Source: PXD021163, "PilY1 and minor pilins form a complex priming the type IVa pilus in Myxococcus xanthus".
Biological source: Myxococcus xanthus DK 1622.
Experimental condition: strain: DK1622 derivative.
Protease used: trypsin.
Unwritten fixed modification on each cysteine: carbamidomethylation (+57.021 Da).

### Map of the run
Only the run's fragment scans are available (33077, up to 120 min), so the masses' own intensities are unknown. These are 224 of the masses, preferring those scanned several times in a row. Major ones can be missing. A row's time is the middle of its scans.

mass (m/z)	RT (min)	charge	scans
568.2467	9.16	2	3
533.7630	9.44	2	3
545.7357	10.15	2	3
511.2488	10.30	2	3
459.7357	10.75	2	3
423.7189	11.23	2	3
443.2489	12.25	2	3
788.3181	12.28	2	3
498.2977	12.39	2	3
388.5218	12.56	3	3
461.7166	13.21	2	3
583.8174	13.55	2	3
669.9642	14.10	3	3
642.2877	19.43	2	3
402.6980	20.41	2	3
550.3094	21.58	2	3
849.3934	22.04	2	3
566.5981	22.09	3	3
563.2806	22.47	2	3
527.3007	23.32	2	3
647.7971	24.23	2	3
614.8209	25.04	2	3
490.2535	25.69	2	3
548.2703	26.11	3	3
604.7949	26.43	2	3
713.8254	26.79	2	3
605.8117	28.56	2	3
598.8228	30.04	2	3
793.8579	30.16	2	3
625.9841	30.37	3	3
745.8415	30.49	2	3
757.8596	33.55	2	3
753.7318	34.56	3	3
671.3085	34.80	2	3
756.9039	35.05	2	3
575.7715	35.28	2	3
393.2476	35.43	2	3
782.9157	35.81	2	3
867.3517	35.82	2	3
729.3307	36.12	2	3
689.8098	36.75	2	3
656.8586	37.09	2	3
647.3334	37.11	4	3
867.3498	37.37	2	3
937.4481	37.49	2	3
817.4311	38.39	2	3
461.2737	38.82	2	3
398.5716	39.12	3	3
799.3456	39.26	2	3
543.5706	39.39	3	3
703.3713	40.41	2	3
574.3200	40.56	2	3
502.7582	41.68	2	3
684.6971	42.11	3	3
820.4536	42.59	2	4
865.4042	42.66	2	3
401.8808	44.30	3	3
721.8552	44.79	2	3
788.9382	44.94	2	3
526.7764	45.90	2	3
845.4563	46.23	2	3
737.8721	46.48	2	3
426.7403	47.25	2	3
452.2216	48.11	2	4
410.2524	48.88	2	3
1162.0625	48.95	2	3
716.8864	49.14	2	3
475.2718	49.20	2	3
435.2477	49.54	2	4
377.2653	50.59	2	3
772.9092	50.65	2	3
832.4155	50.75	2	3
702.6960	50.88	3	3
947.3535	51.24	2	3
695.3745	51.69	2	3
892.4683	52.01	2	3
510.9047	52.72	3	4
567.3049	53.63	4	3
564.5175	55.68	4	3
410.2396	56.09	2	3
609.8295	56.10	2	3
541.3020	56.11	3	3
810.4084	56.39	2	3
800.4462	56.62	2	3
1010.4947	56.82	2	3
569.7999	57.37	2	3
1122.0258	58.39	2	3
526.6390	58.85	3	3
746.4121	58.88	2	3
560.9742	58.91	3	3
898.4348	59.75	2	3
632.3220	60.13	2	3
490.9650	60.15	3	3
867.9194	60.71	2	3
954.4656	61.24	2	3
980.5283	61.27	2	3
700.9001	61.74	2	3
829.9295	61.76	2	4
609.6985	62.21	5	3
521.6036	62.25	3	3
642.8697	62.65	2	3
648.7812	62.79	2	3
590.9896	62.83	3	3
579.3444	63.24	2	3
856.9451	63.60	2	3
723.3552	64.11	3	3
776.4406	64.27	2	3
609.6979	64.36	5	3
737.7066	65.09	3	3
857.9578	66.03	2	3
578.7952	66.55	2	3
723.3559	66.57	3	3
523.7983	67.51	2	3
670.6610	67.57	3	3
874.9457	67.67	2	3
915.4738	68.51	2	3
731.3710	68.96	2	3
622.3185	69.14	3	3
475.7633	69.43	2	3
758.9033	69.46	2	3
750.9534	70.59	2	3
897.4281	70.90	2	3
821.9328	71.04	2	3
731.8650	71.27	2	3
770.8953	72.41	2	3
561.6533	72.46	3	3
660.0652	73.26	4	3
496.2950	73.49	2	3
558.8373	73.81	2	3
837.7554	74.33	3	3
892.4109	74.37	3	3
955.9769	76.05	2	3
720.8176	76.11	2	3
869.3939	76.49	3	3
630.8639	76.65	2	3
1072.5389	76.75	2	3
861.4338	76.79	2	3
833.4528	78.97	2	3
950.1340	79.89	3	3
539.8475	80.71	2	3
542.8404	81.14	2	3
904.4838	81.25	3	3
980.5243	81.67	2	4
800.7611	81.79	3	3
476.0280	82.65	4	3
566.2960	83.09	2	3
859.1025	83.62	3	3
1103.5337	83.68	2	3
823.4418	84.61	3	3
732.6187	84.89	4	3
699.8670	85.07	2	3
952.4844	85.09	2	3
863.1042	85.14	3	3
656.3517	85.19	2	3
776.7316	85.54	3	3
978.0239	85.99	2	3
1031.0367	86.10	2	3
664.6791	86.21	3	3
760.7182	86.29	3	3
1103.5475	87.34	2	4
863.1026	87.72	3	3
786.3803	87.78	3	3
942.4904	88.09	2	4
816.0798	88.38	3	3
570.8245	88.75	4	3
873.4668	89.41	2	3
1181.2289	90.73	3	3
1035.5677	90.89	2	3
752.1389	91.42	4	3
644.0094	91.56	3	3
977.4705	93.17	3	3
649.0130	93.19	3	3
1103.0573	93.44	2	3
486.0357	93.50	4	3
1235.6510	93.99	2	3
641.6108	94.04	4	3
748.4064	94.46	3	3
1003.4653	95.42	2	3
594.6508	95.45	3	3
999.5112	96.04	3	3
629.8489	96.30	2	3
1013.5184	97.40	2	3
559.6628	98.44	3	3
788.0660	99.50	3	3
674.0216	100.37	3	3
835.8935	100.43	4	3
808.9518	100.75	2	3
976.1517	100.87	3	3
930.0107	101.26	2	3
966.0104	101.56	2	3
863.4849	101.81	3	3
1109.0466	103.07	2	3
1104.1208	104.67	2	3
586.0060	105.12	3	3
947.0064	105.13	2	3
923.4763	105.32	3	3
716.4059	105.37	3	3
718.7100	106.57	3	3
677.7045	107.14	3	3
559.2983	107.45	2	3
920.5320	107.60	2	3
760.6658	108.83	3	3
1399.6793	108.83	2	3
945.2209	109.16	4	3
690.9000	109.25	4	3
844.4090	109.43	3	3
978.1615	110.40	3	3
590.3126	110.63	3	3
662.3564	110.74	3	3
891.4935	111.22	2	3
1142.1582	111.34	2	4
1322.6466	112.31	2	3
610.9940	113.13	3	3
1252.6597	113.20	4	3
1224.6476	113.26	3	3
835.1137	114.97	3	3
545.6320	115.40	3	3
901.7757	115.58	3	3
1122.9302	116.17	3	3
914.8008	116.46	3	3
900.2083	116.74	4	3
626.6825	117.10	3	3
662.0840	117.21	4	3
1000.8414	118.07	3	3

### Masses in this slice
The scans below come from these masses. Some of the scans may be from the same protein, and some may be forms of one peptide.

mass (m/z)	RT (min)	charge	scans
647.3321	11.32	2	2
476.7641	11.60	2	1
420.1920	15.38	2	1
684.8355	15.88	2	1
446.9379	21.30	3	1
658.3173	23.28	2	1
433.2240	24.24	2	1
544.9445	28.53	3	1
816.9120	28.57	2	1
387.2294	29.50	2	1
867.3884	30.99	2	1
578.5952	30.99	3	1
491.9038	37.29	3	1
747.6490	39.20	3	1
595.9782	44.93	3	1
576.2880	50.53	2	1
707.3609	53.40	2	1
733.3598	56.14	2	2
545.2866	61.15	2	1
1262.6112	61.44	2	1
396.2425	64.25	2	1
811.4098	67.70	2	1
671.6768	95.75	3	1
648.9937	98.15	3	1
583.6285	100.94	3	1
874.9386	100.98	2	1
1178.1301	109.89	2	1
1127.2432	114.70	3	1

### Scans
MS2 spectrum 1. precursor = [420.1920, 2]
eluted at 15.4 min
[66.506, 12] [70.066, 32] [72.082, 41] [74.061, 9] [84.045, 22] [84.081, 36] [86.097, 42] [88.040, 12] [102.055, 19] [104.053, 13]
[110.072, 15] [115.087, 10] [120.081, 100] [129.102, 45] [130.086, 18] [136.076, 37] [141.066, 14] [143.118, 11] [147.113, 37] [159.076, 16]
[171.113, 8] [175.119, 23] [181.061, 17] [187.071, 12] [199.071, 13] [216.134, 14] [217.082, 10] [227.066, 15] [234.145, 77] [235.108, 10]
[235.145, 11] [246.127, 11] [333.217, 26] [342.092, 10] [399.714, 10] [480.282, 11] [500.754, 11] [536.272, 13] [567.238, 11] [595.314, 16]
Peak assignments:
147.113: y1
234.145: y2
333.217: y3
480.282: y4
595.314: y5
129.102: y1-H2O
130.086: y1-NH3
216.134: y2-H2O
227.066: b2-H2O
342.092: b3-H2O
102.055: a1
217.082: a2
72.082: Imm-V
84.045: Imm-E-H2O
84.081: Imm-K-NH3
88.040: Imm-D
120.081: Imm-F
Peptide call: EDDFVSK (99%)
Source protein: DNA gyrase subunit A (gyrA, Q1DE91)

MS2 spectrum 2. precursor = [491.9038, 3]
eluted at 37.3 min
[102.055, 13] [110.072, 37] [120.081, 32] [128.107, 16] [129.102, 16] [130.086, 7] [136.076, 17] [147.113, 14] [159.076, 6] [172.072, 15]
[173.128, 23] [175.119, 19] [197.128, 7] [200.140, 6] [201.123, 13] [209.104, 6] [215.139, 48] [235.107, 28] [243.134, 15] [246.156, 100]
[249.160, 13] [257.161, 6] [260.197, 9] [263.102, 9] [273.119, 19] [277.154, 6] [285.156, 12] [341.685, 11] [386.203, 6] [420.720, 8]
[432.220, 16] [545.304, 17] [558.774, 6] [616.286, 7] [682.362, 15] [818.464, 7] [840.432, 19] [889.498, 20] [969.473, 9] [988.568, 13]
Peak assignments:
175.119: y1
246.156: y2
432.220: y4
545.304: y5
682.362: y6
341.685: y6^2
840.432: y8
420.720: y8^2
969.473: y9
558.774: y10^2
616.286: y11^2
243.134: b2
215.139: a2
159.076: internal GT
235.107: internal DF-CO
263.102: internal DF
102.055: Imm-E
110.072: Imm-H
120.081: Imm-F
Peptide call: LEDFEGTHIADAR (99%)
Source protein: DUF4442 domain-containing protein (MXAN_0867, Q1DDZ5)

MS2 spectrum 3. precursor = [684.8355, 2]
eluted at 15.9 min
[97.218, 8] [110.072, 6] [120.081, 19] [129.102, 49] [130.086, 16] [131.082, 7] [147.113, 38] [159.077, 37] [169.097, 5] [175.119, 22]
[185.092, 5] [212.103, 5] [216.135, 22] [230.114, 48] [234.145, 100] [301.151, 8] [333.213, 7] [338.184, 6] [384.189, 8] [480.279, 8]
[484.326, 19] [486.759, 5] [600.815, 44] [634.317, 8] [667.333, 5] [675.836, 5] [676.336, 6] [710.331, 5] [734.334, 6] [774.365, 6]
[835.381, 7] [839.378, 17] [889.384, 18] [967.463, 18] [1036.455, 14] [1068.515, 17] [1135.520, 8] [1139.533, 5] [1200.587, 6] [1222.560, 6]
Compared with scan 1, the neutral mass is about 529.29 Da heavier. Recurring here: that scan's y1, y2, y3 and y4.
Peak assignments:
147.113: y1
234.145: y2
333.213: y3
480.279: y4
710.331: y6
839.378: y7
967.463: y8
1068.515: y9
634.317: y12^2
159.077: b2
230.114: b3
301.151: b4
774.365: b8
889.384: b9
1036.455: b10
1135.520: b11
1222.560: b12
129.102: y1-H2O
130.086: y1-NH3
216.135: y2-H2O
212.103: b3-H2O
384.189: b5-H2O
131.082: a2
675.836: prec-H2O^2
120.081: Imm-F
676.336: prec-H2O^2 isotope
Peptide call: TGAATKEDDFVSK (99%)
Source protein: DNA gyrase subunit A (gyrA, Q1DE91)

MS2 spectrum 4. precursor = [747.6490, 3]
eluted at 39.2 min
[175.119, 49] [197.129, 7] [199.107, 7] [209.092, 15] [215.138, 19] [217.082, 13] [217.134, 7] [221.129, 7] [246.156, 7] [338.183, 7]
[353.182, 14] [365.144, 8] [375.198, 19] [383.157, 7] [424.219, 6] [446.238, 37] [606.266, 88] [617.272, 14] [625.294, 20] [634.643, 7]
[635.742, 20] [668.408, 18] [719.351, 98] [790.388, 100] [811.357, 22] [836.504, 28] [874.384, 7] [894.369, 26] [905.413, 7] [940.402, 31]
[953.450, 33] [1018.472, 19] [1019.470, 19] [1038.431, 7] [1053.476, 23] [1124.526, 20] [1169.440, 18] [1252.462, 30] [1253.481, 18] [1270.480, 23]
Peak assignments:
175.119: y1
375.198: y3
446.238: y4
606.266: y5
719.351: y6
790.388: y7
953.450: y8
209.092: b2-H2O
383.157: b4-H2O
617.272: b6-H2O
894.369: b8-H2O
1169.440: b10-H2O
1270.480: b11-H2O
635.742: b11-H2O^2
199.107: a2
217.082: internal DT
Peptide call: EPSSPHYNCDTYALCAAER (90%)
Source protein: Amidohydrolase family protein (MXAN_1379, Q1DCI7)

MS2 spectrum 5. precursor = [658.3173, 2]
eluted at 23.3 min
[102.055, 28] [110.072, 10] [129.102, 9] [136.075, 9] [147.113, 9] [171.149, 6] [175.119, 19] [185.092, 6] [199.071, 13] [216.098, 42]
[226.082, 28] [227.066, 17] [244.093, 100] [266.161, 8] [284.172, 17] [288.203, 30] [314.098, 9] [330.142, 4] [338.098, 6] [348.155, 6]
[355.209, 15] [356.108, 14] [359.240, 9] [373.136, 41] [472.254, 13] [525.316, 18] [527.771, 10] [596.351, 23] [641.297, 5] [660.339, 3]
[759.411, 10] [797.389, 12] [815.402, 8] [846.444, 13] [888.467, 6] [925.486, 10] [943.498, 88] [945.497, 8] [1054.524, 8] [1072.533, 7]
Peak assignments:
147.113: y1
284.172: y2
355.209: y3
525.316: y5
596.351: y6
759.411: y7
846.444: y8
943.498: y9
472.254: y9^2
1072.533: y10
244.093: b2
373.136: b3
129.102: y1-H2O
266.161: y2-H2O
925.486: y9-H2O
1054.524: y10-H2O
527.771: y10-H2O^2
226.082: b2-H2O
227.066: b2-NH3
356.108: b3-NH3
216.098: a2
185.092: internal PS
330.142: internal PSY-H2O
348.155: internal PSY
102.055: Imm-E
110.072: Imm-H
136.075: Imm-Y
Peptide call: NEEPSYAGLAHK (99%)
Source protein: DNA gyrase subunit A (gyrA, Q1DE91)

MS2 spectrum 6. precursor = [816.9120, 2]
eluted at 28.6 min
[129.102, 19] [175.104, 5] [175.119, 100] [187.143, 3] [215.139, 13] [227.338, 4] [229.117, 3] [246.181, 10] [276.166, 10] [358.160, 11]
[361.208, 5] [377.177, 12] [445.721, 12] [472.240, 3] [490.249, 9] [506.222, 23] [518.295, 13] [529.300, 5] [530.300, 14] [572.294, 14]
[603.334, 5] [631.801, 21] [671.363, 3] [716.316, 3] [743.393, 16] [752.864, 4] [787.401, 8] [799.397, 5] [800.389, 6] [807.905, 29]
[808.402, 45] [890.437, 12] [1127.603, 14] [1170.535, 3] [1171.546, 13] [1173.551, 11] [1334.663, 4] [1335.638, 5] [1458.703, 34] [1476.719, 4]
Peak assignments:
175.119: y1
377.177: y3
506.222: y4
890.437: y7
445.721: y7^2
631.801: y11^2
752.864: y13^2
743.393: b7
1127.603: b10
1458.703: b13
807.905: prec-H2O^2
808.402: prec-NH3^2
229.117: internal DI
Peptide call: KLEGISDIRDESDR (90%)
Source protein: DNA gyrase subunit A (gyrA, Q1DE91)

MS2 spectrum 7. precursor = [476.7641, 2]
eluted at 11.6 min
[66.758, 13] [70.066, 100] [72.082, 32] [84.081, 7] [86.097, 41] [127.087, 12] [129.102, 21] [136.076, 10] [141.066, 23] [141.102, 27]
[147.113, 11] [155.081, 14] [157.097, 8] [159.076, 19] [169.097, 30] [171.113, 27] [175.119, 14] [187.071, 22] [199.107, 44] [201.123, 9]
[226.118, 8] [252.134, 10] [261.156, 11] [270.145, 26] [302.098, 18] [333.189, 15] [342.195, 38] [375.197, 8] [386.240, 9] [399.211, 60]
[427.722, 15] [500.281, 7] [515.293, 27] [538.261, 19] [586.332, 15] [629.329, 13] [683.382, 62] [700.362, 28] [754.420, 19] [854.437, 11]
Peak assignments:
175.119: y1
515.293: y5
586.332: y6
683.382: y7
342.195: y7^2
754.420: y8
199.107: b2
270.145: b3
333.189: y7-H2O^2
252.134: b3-H2O
171.113: a2
141.102: internal PA-CO
169.097: internal PA
70.066: Imm-P
Peptide call: TPAPATAPAR (99%)
Source protein: Pyridine nucleotide-disulphide oxidoreductase (MXAN_3962, Q1D5D1)

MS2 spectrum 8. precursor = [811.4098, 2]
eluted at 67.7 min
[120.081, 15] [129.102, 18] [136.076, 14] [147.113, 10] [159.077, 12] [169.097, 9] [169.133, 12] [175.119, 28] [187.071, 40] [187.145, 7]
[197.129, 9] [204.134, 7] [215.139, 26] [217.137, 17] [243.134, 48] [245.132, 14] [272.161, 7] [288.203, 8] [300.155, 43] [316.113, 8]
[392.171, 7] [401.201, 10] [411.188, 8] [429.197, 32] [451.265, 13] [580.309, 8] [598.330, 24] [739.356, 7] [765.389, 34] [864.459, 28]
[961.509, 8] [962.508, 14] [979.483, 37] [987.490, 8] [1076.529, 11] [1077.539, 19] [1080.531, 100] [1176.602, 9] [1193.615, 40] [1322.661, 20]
Peak assignments:
175.119: y1
288.203: y2
451.265: y3
580.309: y4
765.389: y6
864.459: y7
979.483: y8
1080.531: y9
1193.615: y10
1322.661: y11
187.071: b2
300.155: b3
429.197: b4
411.188: b4-H2O
159.077: a2
272.161: a3
401.201: a4
187.145: internal IT-CO
197.129: internal IT-H2O
215.139: internal IT
243.134: internal EL
136.076: Imm-Y
Peptide call: GELEITDVNAEYLR (99%)
Source protein: Glucose-1-phosphate thymidylyltransferase (rfbA, Q1D3J4)

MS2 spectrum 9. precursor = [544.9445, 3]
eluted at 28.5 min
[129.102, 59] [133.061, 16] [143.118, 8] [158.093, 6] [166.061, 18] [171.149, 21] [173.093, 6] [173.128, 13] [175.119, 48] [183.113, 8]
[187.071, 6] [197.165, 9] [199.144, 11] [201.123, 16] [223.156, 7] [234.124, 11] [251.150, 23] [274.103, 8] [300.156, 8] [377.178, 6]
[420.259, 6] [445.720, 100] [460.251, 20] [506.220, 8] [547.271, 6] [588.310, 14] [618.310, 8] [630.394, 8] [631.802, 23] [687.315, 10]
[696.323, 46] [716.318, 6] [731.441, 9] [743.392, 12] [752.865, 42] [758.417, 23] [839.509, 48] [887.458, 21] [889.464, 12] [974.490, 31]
Same neutral mass as scan 6, at another charge and at about the same time. Shared peaks include that scan's b7, y1, y3, y4, y7^2, y11^2 and y13^2.
Peak assignments:
175.119: y1
377.178: y3
506.220: y4
445.720: y7^2
631.802: y11^2
696.323: y12^2
752.865: y13^2
743.392: b7
158.093: y1-NH3
687.315: y12-H2O^2
300.156: internal LEG
Peptide call: KLEGISDIRDESDR (99%)
Source protein: DNA gyrase subunit A (gyrA, Q1DE91)
Further peaks fit a co-eluting peptide: ISEGLQGVER, charge 2, m/z 544.29; its peaks: b2 201.123, y4 460.251, y5 588.310, y7 758.417, y8 887.458, y9 974.490

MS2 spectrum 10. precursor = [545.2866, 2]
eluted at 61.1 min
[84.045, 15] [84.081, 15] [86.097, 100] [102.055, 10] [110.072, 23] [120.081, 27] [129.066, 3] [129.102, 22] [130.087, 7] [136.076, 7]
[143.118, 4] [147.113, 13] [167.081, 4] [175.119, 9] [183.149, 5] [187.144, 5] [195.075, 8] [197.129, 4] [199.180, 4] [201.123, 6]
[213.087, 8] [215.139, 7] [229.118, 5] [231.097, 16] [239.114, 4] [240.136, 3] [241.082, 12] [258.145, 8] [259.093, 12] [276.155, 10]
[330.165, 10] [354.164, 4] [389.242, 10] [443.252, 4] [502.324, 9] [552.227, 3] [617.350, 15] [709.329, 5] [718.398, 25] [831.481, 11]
Peak assignments:
147.113: y1
276.155: y2
389.242: y3
502.324: y4
617.350: y5
718.398: y6
831.481: y7
259.093: b2
129.102: y1-H2O
130.087: y1-NH3
258.145: y2-H2O
241.082: b2-H2O
354.164: b3-H2O
102.055: a1
231.097: a2
187.144: internal LT-CO
197.129: internal LT-H2O
201.123: internal DL-CO
215.139: internal LT
229.118: internal DL
330.165: internal LTD
443.252: internal LTDL
84.045: Imm-E-H2O
84.081: Imm-K-NH3
86.097: Imm-L/I
Peptide call: EELTDLLEK (99%)
Source protein: Hsp33 family protein (MXAN_1073, Q1DDE0)

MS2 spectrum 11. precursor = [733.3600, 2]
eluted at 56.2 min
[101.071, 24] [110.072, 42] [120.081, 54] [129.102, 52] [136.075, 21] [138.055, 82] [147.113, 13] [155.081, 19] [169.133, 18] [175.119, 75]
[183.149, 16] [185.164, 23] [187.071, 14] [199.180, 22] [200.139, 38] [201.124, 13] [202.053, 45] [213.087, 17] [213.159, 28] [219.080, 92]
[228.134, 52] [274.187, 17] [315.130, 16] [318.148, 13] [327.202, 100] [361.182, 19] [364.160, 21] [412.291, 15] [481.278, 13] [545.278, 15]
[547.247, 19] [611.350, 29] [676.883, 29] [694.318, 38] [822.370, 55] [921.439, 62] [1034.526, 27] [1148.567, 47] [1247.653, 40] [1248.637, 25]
Peak assignments:
175.119: y1
361.182: y3
547.247: y5
694.318: y6
822.370: y7
921.439: y8
1034.526: y9
1148.567: y10
1247.653: y11
219.080: b2
318.148: b3
545.278: b5
155.081: b2-CH4SO
481.278: b5-CH4SO
185.164: internal LV-CO
187.071: internal GE
200.139: internal NL-CO
213.159: internal LV
228.134: internal NL
327.202: internal VNL
101.071: Imm-Q
120.081: Imm-F
Peptide call: AM[Oxidation]VNLVQFGEGER (99%)
Source protein: DNA gyrase subunit A (gyrA, Q1DE91)

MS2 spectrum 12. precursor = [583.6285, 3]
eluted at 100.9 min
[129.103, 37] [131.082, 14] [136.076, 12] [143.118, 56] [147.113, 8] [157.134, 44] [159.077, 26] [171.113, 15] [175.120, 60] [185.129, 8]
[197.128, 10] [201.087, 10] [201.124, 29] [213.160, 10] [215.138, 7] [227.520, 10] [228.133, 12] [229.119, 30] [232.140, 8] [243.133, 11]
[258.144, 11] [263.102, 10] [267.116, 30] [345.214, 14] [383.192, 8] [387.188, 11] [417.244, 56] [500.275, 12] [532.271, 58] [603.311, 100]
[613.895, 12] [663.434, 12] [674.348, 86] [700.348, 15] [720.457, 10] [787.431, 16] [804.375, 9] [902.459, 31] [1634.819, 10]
Peak assignments:
175.120: y1
417.244: y3
532.271: y4
603.311: y5
674.348: y6
787.431: y7
902.459: y8
159.077: b2
258.144: b3
387.188: b4
500.275: b5
700.348: b7
131.082: a2
143.118: internal AV-CO
157.134: internal LA-CO
171.113: internal AV
185.129: internal LA
201.087: internal EA
201.124: internal VE-CO
215.138: internal EL-CO
229.119: internal VE
243.133: internal EL
263.102: internal FD
Peptide call: SAVELEAFDLAADLER (99%)
Source protein: Hsp33 family protein (MXAN_1073, Q1DDE0)

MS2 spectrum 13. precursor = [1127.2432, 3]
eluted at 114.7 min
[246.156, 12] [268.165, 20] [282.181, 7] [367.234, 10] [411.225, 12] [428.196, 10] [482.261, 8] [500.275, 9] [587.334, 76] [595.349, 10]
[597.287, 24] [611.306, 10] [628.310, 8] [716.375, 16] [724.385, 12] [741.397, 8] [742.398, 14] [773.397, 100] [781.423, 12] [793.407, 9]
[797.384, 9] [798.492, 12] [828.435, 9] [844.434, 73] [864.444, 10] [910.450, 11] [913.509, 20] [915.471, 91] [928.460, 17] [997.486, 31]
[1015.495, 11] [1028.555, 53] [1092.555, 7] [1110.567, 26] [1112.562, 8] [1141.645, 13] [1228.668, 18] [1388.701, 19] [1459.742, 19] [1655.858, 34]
Peak assignments:
246.156: y2
587.334: y5
716.375: y6
773.397: y7
844.434: y8
915.471: y9
1028.555: y10
1141.645: y11
1228.668: y12
1388.701: y13
1459.742: y14
1655.858: y16
828.435: y16^2
500.275: b5
742.398: b7
928.460: b9
1015.495: b10
268.165: b3-H2O
367.234: b4-H2O
482.261: b5-H2O
595.349: b6-H2O
724.385: b7-H2O
910.450: b9-H2O
997.486: b10-H2O
1110.567: b11-H2O
282.181: internal LPA
411.225: internal PAIE
428.196: internal PVAC
597.287: internal PAIEGE
628.310: internal PVACSL
Peptide call: AITVDLEGESLPAIEGEPVACSLIAAGEPMLAR (99%)
Source protein: Pyridine nucleotide-disulphide oxidoreductase (MXAN_3962, Q1D5D1)

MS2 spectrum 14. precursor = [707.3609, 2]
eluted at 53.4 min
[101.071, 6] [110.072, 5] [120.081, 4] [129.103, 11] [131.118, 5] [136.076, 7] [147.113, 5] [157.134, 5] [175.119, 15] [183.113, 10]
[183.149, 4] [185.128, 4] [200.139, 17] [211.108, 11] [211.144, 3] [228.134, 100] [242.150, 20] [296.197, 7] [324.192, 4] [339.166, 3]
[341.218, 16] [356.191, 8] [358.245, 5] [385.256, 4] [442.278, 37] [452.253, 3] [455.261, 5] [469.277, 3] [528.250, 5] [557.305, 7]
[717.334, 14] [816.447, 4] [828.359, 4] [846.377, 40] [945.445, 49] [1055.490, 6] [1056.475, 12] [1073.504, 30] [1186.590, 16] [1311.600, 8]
Peak assignments:
175.119: y1
385.256: y3
442.278: y4
557.305: y5
717.334: y6
846.377: y7
945.445: y8
1073.504: y9
1186.590: y10
228.134: b2
341.218: b3
469.277: b4
828.359: y7-H2O
1055.490: y9-H2O
1056.475: y9-NH3
528.250: y9-H2O^2
211.108: b2-NH3
324.192: b3-NH3
452.253: b4-NH3
200.139: a2
183.149: internal PL-CO
211.144: internal PL
242.150: internal IQ
356.191: internal NIQ
455.261: internal NIQV
101.071: Imm-Q
Peptide call: INIQVECDGPLR (99%)
Source protein: Hsp33 family protein (MXAN_1073, Q1DDE0)

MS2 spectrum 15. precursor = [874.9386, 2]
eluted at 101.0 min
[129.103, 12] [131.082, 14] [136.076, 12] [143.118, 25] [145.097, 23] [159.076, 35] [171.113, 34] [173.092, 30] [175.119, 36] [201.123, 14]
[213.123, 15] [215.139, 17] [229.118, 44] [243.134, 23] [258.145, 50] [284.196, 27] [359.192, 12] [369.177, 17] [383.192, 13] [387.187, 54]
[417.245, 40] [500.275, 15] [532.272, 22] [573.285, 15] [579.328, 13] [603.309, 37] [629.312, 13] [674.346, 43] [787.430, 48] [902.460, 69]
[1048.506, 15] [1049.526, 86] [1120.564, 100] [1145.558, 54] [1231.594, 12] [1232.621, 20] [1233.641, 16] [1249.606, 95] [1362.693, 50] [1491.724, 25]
The same neutral mass as scan 12, in a different charge state and at about the same time. Recurring here: that scan's b5, y1, y3, y4, y5, y6, y7 and y8.
Peak assignments:
175.119: y1
417.245: y3
532.272: y4
603.309: y5
674.346: y6
787.430: y7
902.460: y8
1049.526: y9
1120.564: y10
1249.606: y11
1362.693: y12
1491.724: y13
159.076: b2
258.145: b3
387.187: b4
500.275: b5
629.312: b6
1231.594: y11-H2O
369.177: b4-H2O
131.082: a2
359.192: a4
143.118: internal AV-CO
171.113: internal AV
201.123: internal VE-CO
215.139: internal EL-CO
229.118: internal VE
243.134: internal EL
Peptide call: SAVELEAFDLAADLER (99%)
Source protein: Hsp33 family protein (MXAN_1073, Q1DDE0)

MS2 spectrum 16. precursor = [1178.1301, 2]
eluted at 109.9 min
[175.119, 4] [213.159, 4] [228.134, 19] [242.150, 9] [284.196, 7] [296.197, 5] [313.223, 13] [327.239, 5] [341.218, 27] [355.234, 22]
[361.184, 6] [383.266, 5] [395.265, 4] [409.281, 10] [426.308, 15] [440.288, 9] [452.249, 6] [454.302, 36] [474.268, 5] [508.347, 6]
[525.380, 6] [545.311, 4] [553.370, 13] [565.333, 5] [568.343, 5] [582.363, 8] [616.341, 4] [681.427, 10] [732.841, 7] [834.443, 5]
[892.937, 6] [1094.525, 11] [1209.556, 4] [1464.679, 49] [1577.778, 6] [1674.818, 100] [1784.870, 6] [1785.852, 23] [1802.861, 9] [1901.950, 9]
Peak assignments:
175.119: y1
361.184: y3
474.268: y4
545.311: y5
616.341: y6
834.443: y8
1094.525: y10
1209.556: y11
1464.679: y14
732.841: y14^2
1577.778: y15
1674.818: y16
1802.861: y17
1901.950: y18
228.134: b3
341.218: b4
454.302: b5
553.370: b6
681.427: b7
1784.870: y17-H2O
1785.852: y17-NH3
892.937: y17-H2O^2
313.223: a4
426.308: a5
525.380: a6
213.159: internal LV
242.150: internal AGL
284.196: internal GLL
355.234: internal AGLL
383.266: internal GLLV
Peptide call: VAGLLVQPLPSADMEAFAALGER (90%)
Source protein: Hsp33 family protein (MXAN_1073, Q1DDE0)

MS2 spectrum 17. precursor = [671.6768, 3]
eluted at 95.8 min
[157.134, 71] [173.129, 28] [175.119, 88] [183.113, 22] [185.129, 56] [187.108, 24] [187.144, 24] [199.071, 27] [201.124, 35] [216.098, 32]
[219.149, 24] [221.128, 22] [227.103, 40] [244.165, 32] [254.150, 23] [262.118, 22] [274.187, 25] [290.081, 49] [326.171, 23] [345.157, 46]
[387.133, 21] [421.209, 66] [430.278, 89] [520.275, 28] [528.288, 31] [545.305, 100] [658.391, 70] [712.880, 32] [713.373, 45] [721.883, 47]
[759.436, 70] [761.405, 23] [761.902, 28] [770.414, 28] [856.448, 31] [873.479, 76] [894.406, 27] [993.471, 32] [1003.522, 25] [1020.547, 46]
Peak assignments:
175.119: y1
430.278: y4
545.305: y5
658.391: y6
759.436: y7
873.479: y8
1020.547: y9
721.883: y13^2
770.414: y14^2
185.129: b2
345.157: b3
894.406: b8
993.471: b9
856.448: y8-NH3
1003.522: y9-NH3
712.880: y13-H2O^2
713.373: y13-NH3^2
761.405: y14-H2O^2
761.902: y14-NH3^2
157.134: a2
216.098: internal NT
227.103: internal EP
262.118: internal FN
290.081: internal CE
326.171: internal PEV
387.133: internal CEP
421.209: internal EPPP
520.275: internal PPPEV
Peptide call: AICEPPPEVFNTLDAALR (99%)
Source protein: DUF4442 domain-containing protein (MXAN_0867, Q1DDZ5)

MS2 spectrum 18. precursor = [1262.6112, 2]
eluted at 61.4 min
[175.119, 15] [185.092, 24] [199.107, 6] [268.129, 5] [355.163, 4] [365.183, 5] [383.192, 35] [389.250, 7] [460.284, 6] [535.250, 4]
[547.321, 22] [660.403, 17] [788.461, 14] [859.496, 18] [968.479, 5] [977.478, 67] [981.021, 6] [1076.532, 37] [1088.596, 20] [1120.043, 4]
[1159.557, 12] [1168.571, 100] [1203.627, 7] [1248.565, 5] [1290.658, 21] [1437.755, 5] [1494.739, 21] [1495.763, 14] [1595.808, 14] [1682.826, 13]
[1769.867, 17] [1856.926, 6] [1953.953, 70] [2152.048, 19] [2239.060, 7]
Peak assignments:
175.119: y1
389.250: y3
460.284: y4
547.321: y5
660.403: y6
788.461: y7
859.496: y8
1088.596: y10
1203.627: y11
1290.658: y12
1437.755: y13
1494.739: y14
1595.808: y15
1682.826: y16
1769.867: y17
1856.926: y18
1953.953: y19
977.478: y19^2
2152.048: y21
1076.532: y21^2
2239.060: y22
1120.043: y22^2
1168.571: y23^2
968.479: y19-H2O^2
1159.557: y23-H2O^2
268.129: b3-H2O
355.163: b4-H2O
185.092: internal PS
199.107: internal TP
383.192: internal TPSP
Peptide call: STPSPTPSSSTGFSDTQAQLSATLR (99%)
Source protein: Exopolysaccharide synthesis protein ExoD (exoD, Q1CW58)

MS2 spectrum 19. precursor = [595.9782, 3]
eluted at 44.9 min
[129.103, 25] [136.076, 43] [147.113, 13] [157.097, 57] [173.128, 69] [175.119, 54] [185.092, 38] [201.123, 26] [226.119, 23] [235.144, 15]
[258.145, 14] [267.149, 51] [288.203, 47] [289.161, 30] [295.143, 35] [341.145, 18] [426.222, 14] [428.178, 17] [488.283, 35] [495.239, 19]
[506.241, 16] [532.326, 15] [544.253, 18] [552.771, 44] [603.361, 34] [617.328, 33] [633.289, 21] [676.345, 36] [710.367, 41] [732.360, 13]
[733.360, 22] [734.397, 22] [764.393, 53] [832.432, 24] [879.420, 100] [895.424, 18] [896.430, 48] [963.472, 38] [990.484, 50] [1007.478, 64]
Peak assignments:
175.119: y1
289.161: y2
426.222: y3
710.367: y6
532.326: b4
603.361: b5
734.397: b6
963.472: b8
136.076: Imm-Y
Peptide call: RVLYAMNDLGNLHNR (99%)
Source protein: DNA gyrase subunit A (gyrA, Q1DE91)

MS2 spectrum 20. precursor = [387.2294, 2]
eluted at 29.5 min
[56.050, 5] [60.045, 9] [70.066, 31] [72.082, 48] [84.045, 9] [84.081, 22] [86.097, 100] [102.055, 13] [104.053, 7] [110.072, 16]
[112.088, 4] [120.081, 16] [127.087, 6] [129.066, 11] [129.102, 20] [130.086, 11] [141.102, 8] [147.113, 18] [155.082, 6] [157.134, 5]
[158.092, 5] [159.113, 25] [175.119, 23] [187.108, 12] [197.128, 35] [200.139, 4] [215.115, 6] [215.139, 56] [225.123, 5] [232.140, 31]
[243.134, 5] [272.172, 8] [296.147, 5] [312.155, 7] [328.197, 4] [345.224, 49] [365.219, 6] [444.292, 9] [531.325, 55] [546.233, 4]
Peak assignments:
175.119: y1
232.140: y2
345.224: y3
444.292: y4
531.325: y5
243.134: b2
158.092: y1-NH3
215.115: y2-NH3
328.197: y3-NH3
225.123: b2-H2O
312.155: b3-H2O
102.055: a1
215.139: a2
159.113: internal SV-CO
187.108: internal SV
60.045: Imm-S
72.082: Imm-V
84.045: Imm-E-H2O
86.097: Imm-L/I
112.088: Imm-R-NH3
Peptide call: EISVIGR (99%)
Source protein: DNA gyrase subunit A (gyrA, Q1DE91)

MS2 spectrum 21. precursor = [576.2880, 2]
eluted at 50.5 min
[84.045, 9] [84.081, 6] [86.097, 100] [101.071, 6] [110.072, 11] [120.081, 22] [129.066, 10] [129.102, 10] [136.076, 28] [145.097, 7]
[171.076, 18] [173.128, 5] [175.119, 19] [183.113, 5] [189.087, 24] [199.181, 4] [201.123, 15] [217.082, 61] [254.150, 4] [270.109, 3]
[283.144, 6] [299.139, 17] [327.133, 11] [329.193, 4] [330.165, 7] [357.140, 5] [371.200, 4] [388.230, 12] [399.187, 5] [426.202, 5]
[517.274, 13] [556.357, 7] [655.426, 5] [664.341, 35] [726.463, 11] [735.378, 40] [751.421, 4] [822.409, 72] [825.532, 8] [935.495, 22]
Peak assignments:
175.119: y1
388.230: y3
517.274: y4
664.341: y5
735.378: y6
822.409: y7
935.495: y8
217.082: b2
330.165: b3
371.200: y3-NH3
399.187: b4-H2O
189.087: a2
173.128: internal LS-CO
183.113: internal LS-H2O
201.123: internal LS
84.045: Imm-E-H2O
86.097: Imm-L/I
120.081: Imm-F
Peptide call: TDLSAFENVR (99%)
Source protein: DNA gyrase subunit A (gyrA, Q1DE91)

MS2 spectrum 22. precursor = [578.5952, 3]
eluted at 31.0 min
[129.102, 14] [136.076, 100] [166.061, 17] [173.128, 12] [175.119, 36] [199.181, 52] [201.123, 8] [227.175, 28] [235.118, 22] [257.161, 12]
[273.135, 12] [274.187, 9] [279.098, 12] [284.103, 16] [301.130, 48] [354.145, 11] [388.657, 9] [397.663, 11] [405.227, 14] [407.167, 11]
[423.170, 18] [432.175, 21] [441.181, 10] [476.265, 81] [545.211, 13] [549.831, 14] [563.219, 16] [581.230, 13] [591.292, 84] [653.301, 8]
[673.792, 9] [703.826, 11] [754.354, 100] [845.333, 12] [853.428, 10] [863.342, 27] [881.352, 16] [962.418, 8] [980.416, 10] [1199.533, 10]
Peak assignments:
175.119: y1
274.187: y2
405.227: y3
476.265: y4
591.292: y5
754.354: y6
853.428: y7
1199.533: y11
301.130: b2
354.145: b6^2
397.663: b7^2
881.352: b8
441.181: b8^2
980.416: b9
257.161: y2-NH3
388.657: b7-H2O^2
863.342: b8-H2O
432.175: b8-H2O^2
962.418: b9-H2O
273.135: a2
235.118: internal HP
279.098: internal YD
407.167: internal PHGD
581.230: internal PHGDSS
136.076: Imm-Y
Peptide call: YHPHGDSSVYDAMVR (99%)
Source protein: DNA gyrase subunit A (gyrA, Q1DE91)

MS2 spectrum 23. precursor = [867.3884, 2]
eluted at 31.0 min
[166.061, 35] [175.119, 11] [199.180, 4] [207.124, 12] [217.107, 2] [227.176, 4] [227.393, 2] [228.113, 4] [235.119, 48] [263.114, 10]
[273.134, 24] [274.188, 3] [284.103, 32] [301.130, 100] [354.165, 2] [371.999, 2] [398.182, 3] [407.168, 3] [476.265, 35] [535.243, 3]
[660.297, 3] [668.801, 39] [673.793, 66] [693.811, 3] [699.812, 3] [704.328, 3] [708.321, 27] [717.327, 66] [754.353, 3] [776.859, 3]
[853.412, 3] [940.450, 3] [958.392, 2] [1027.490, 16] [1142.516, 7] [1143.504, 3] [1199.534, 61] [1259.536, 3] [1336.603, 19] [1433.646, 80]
The same neutral mass as scan 22, in a different charge state and at about the same time. Shared peaks include that scan's b2, y1, y2, y4, y6 and y11.
Peak assignments:
175.119: y1
274.188: y2
476.265: y4
754.353: y6
940.450: y8
1027.490: y9
1142.516: y10
1199.534: y11
1336.603: y12
668.801: y12^2
1433.646: y13
717.327: y13^2
301.130: b2
398.182: b3
535.243: b4
708.321: y13-H2O^2
776.859: y14-H2O^2
273.134: a2
207.124: internal HP-CO
235.119: internal HP
407.168: internal PHGD
Peptide call: YHPHGDSSVYDAMVR (99%)
Source protein: DNA gyrase subunit A (gyrA, Q1DE91)

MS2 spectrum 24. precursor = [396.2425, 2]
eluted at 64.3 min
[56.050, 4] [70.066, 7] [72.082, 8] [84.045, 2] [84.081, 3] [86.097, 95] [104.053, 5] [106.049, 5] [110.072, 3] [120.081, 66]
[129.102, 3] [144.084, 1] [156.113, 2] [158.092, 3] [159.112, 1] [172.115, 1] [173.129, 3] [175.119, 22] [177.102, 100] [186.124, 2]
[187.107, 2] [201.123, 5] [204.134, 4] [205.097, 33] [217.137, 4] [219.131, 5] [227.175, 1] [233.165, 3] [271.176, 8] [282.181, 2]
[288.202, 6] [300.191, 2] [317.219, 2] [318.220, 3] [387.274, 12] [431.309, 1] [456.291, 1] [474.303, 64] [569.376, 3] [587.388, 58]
Peak assignments:
175.119: y1
288.202: y2
387.274: y3
474.303: y4
587.388: y5
205.097: b2
158.092: y1-NH3
271.176: y2-NH3
456.291: y4-H2O
569.376: y5-H2O
177.102: a2
159.112: internal SV-CO
173.129: internal LS-CO
187.107: internal SV
201.123: internal LS
282.181: internal LSV-H2O
300.191: internal LSV
72.082: Imm-V
86.097: Imm-L/I
120.081: Imm-F
Peptide call: GFLSVLR (99%)
Source protein: Hsp33 family protein (MXAN_1073, Q1DDE0)

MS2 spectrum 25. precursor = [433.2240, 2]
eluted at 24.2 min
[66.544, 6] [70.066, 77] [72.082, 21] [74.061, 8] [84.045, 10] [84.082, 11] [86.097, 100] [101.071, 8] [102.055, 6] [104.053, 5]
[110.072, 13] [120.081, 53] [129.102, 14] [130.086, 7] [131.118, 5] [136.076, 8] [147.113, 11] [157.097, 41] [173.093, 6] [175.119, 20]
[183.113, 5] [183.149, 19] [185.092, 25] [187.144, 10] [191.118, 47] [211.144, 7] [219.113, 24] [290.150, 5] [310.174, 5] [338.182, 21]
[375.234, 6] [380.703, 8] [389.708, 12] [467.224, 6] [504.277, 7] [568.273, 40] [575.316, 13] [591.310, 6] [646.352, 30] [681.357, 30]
Peak assignments:
175.119: y1
338.182: y2
467.224: y3
568.273: y4
681.357: y5
389.708: y6^2
185.092: b2
380.703: y6-H2O^2
157.097: a2
183.149: internal PL-CO
211.144: internal PL
70.066: Imm-P
74.061: Imm-T
84.045: Imm-E-H2O
86.097: Imm-L/I
102.055: Imm-E
136.076: Imm-Y
Peptide call: SPLTEYR (99%)
Source protein: DNA gyrase subunit A (gyrA, Q1DE91)
Further peaks fit a co-eluting peptide: AFAAEVTR, charge 2, m/z 432.73; its peaks: b2 219.113, b3 290.150, y3 375.234, y4 504.277, y5 575.316, y6 646.352

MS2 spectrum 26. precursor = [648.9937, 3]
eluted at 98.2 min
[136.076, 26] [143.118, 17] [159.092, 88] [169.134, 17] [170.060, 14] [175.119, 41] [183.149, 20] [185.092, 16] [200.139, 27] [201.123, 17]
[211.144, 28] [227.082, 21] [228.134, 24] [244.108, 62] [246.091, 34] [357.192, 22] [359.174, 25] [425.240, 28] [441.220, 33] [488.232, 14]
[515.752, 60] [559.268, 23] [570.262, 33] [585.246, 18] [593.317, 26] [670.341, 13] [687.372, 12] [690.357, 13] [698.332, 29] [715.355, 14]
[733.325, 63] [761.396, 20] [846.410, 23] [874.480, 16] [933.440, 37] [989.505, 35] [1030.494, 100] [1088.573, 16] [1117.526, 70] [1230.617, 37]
Peak assignments:
175.119: y1
441.220: y3
570.262: y4
733.325: y5
846.410: y6
933.440: y7
1030.494: y8
515.752: y8^2
1117.526: y9
559.268: y9^2
1230.617: y10
244.108: b2
357.192: b3
488.232: b4
715.355: b6
585.246: b5-NH3
698.332: b6-NH3
185.092: internal SP
200.139: internal NI-CO
201.123: internal LS
228.134: internal NI
246.091: internal MN
359.174: internal LMN
136.076: Imm-Y
159.092: Imm-W
Peptide call: WGLMNILSPSLYEHER (99%)
Source protein: DNA gyrase subunit A (gyrA, Q1DE91)

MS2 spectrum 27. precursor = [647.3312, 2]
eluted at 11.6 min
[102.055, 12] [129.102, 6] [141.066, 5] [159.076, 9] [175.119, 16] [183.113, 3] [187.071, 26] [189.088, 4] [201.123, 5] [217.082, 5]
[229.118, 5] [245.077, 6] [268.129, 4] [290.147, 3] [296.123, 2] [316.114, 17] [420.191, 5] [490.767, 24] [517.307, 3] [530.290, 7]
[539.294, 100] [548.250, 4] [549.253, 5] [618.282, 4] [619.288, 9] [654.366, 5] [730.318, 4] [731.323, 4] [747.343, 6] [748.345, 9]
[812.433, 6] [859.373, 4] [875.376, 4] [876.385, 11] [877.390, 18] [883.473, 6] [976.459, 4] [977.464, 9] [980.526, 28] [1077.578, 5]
Peak assignments:
175.119: y1
517.307: y5
654.366: y6
812.433: y8
883.473: y9
980.526: y10
490.767: y10^2
1077.578: y11
539.294: y11^2
217.082: b2
530.290: y11-H2O^2
296.123: b3-H2O
189.088: a2
141.066: internal GT-H2O
159.076: internal GT
Peptide call: DTPPAGTHATAVR (99%)
Source protein: Pyridine nucleotide-disulphide oxidoreductase (MXAN_3962, Q1D5D1)

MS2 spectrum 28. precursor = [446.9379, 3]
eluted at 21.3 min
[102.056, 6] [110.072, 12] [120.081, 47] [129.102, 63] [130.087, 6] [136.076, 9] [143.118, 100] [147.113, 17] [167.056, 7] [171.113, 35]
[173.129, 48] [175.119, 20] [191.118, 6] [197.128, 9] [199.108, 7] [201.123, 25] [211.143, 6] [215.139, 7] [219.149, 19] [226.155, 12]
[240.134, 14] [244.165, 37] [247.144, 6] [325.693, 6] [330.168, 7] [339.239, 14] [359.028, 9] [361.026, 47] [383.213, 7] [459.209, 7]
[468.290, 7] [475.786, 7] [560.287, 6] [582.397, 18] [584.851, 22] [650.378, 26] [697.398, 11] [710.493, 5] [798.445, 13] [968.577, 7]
Peak assignments:
147.113: y1
244.165: y2
582.397: y5
710.493: y6
968.577: y8
584.851: y10^2
171.113: b2
129.102: y1-H2O
130.087: y1-NH3
226.155: y2-H2O
475.786: y8-H2O^2
240.134: b3-H2O
143.118: a2
330.168: internal SLE
339.239: internal KPL
459.209: internal SLEE
102.056: Imm-E
Peptide call: AVSLEEKPLKPK (99%)
Source protein: Glucose-1-phosphate thymidylyltransferase (rfbA, Q1D3J4)

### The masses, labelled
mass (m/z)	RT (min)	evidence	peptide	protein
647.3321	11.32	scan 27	DTPPAGTHATAVR	Pyridine nucleotide-disulphide oxidoreductase (Q1D5D1)
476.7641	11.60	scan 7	TPAPATAPAR	Pyridine nucleotide-disulphide oxidoreductase (Q1D5D1)
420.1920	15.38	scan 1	EDDFVSK	gyrA
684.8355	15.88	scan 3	TGAATKEDDFVSK	gyrA
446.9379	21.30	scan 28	AVSLEEKPLKPK	rfbA
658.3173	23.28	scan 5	NEEPSYAGLAHK	gyrA
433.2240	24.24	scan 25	SPLTEYR	gyrA
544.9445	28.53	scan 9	KLEGISDIRDESDR	gyrA
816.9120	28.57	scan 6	KLEGISDIRDESDR	gyrA
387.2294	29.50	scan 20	EISVIGR	gyrA
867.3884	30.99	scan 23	YHPHGDSSVYDAMVR	gyrA
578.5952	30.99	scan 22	YHPHGDSSVYDAMVR	gyrA
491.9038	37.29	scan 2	LEDFEGTHIADAR	DUF4442 domain-containing protein (Q1DDZ5)
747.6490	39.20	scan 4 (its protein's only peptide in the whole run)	EPSSPHYNCDTYALCAAER	Amidohydrolase family protein (Q1DCI7) (rests on one peptide)
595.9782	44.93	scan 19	RVLYAMNDLGNLHNR	gyrA
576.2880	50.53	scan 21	TDLSAFENVR	gyrA
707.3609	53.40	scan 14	INIQVECDGPLR	Hsp33 family protein (Q1DDE0)
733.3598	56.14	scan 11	AM[Oxidation]VNLVQFGEGER	gyrA
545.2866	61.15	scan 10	EELTDLLEK	Hsp33 family protein (Q1DDE0)
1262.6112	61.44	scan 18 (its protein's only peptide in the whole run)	STPSPTPSSSTGFSDTQAQLSATLR	exoD (rests on one peptide)
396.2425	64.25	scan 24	GFLSVLR	Hsp33 family protein (Q1DDE0)
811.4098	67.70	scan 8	GELEITDVNAEYLR	rfbA
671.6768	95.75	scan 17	AICEPPPEVFNTLDAALR	DUF4442 domain-containing protein (Q1DDZ5)
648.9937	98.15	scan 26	WGLMNILSPSLYEHER	gyrA
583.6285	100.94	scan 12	SAVELEAFDLAADLER	Hsp33 family protein (Q1DDE0)
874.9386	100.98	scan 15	SAVELEAFDLAADLER	Hsp33 family protein (Q1DDE0)
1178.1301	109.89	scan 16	VAGLLVQPLPSADMEAFAALGER	Hsp33 family protein (Q1DDE0)
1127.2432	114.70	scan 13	AITVDLEGESLPAIEGEPVACSLIAAGEPMLAR	Pyridine nucleotide-disulphide oxidoreductase (Q1D5D1)

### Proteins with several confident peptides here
- Scans 1, 3, 5, 6, 9, 11, 19, 20, 21, 22, 23, 25 and 26: 11 peptides of DNA gyrase subunit A (gyrA, Q1DE91). These scans cover residues 63-77, 93-107, 301-314, 424-439, 464-475, 583-589, 599-611, 649-661, 689-698 and 842-848 of its 942 residues.
- Scans 2 and 17: 2 peptides of DUF4442 domain-containing protein (MXAN_0867, Q1DDZ5). These scans cover residues 131-148 and 162-174 of its 182 residues.
- Scans 7, 13 and 27: 3 peptides of Pyridine nucleotide-disulphide oxidoreductase (MXAN_3962, Q1D5D1). These scans cover residues 31-63, 163-172 and 347-359 of its 466 residues.
- Scans 8 and 28: 2 peptides of Glucose-1-phosphate thymidylyltransferase (rfbA, Q1D3J4). These scans cover residues 156-167 and 195-208 of its 295 residues.
- Scans 10, 12, 14, 15, 16 and 24: 5 peptides of Hsp33 family protein (MXAN_1073, Q1DDE0). These scans cover residues 63-74, 114-120, 130-145, 174-196 and 255-263 of its 294 residues.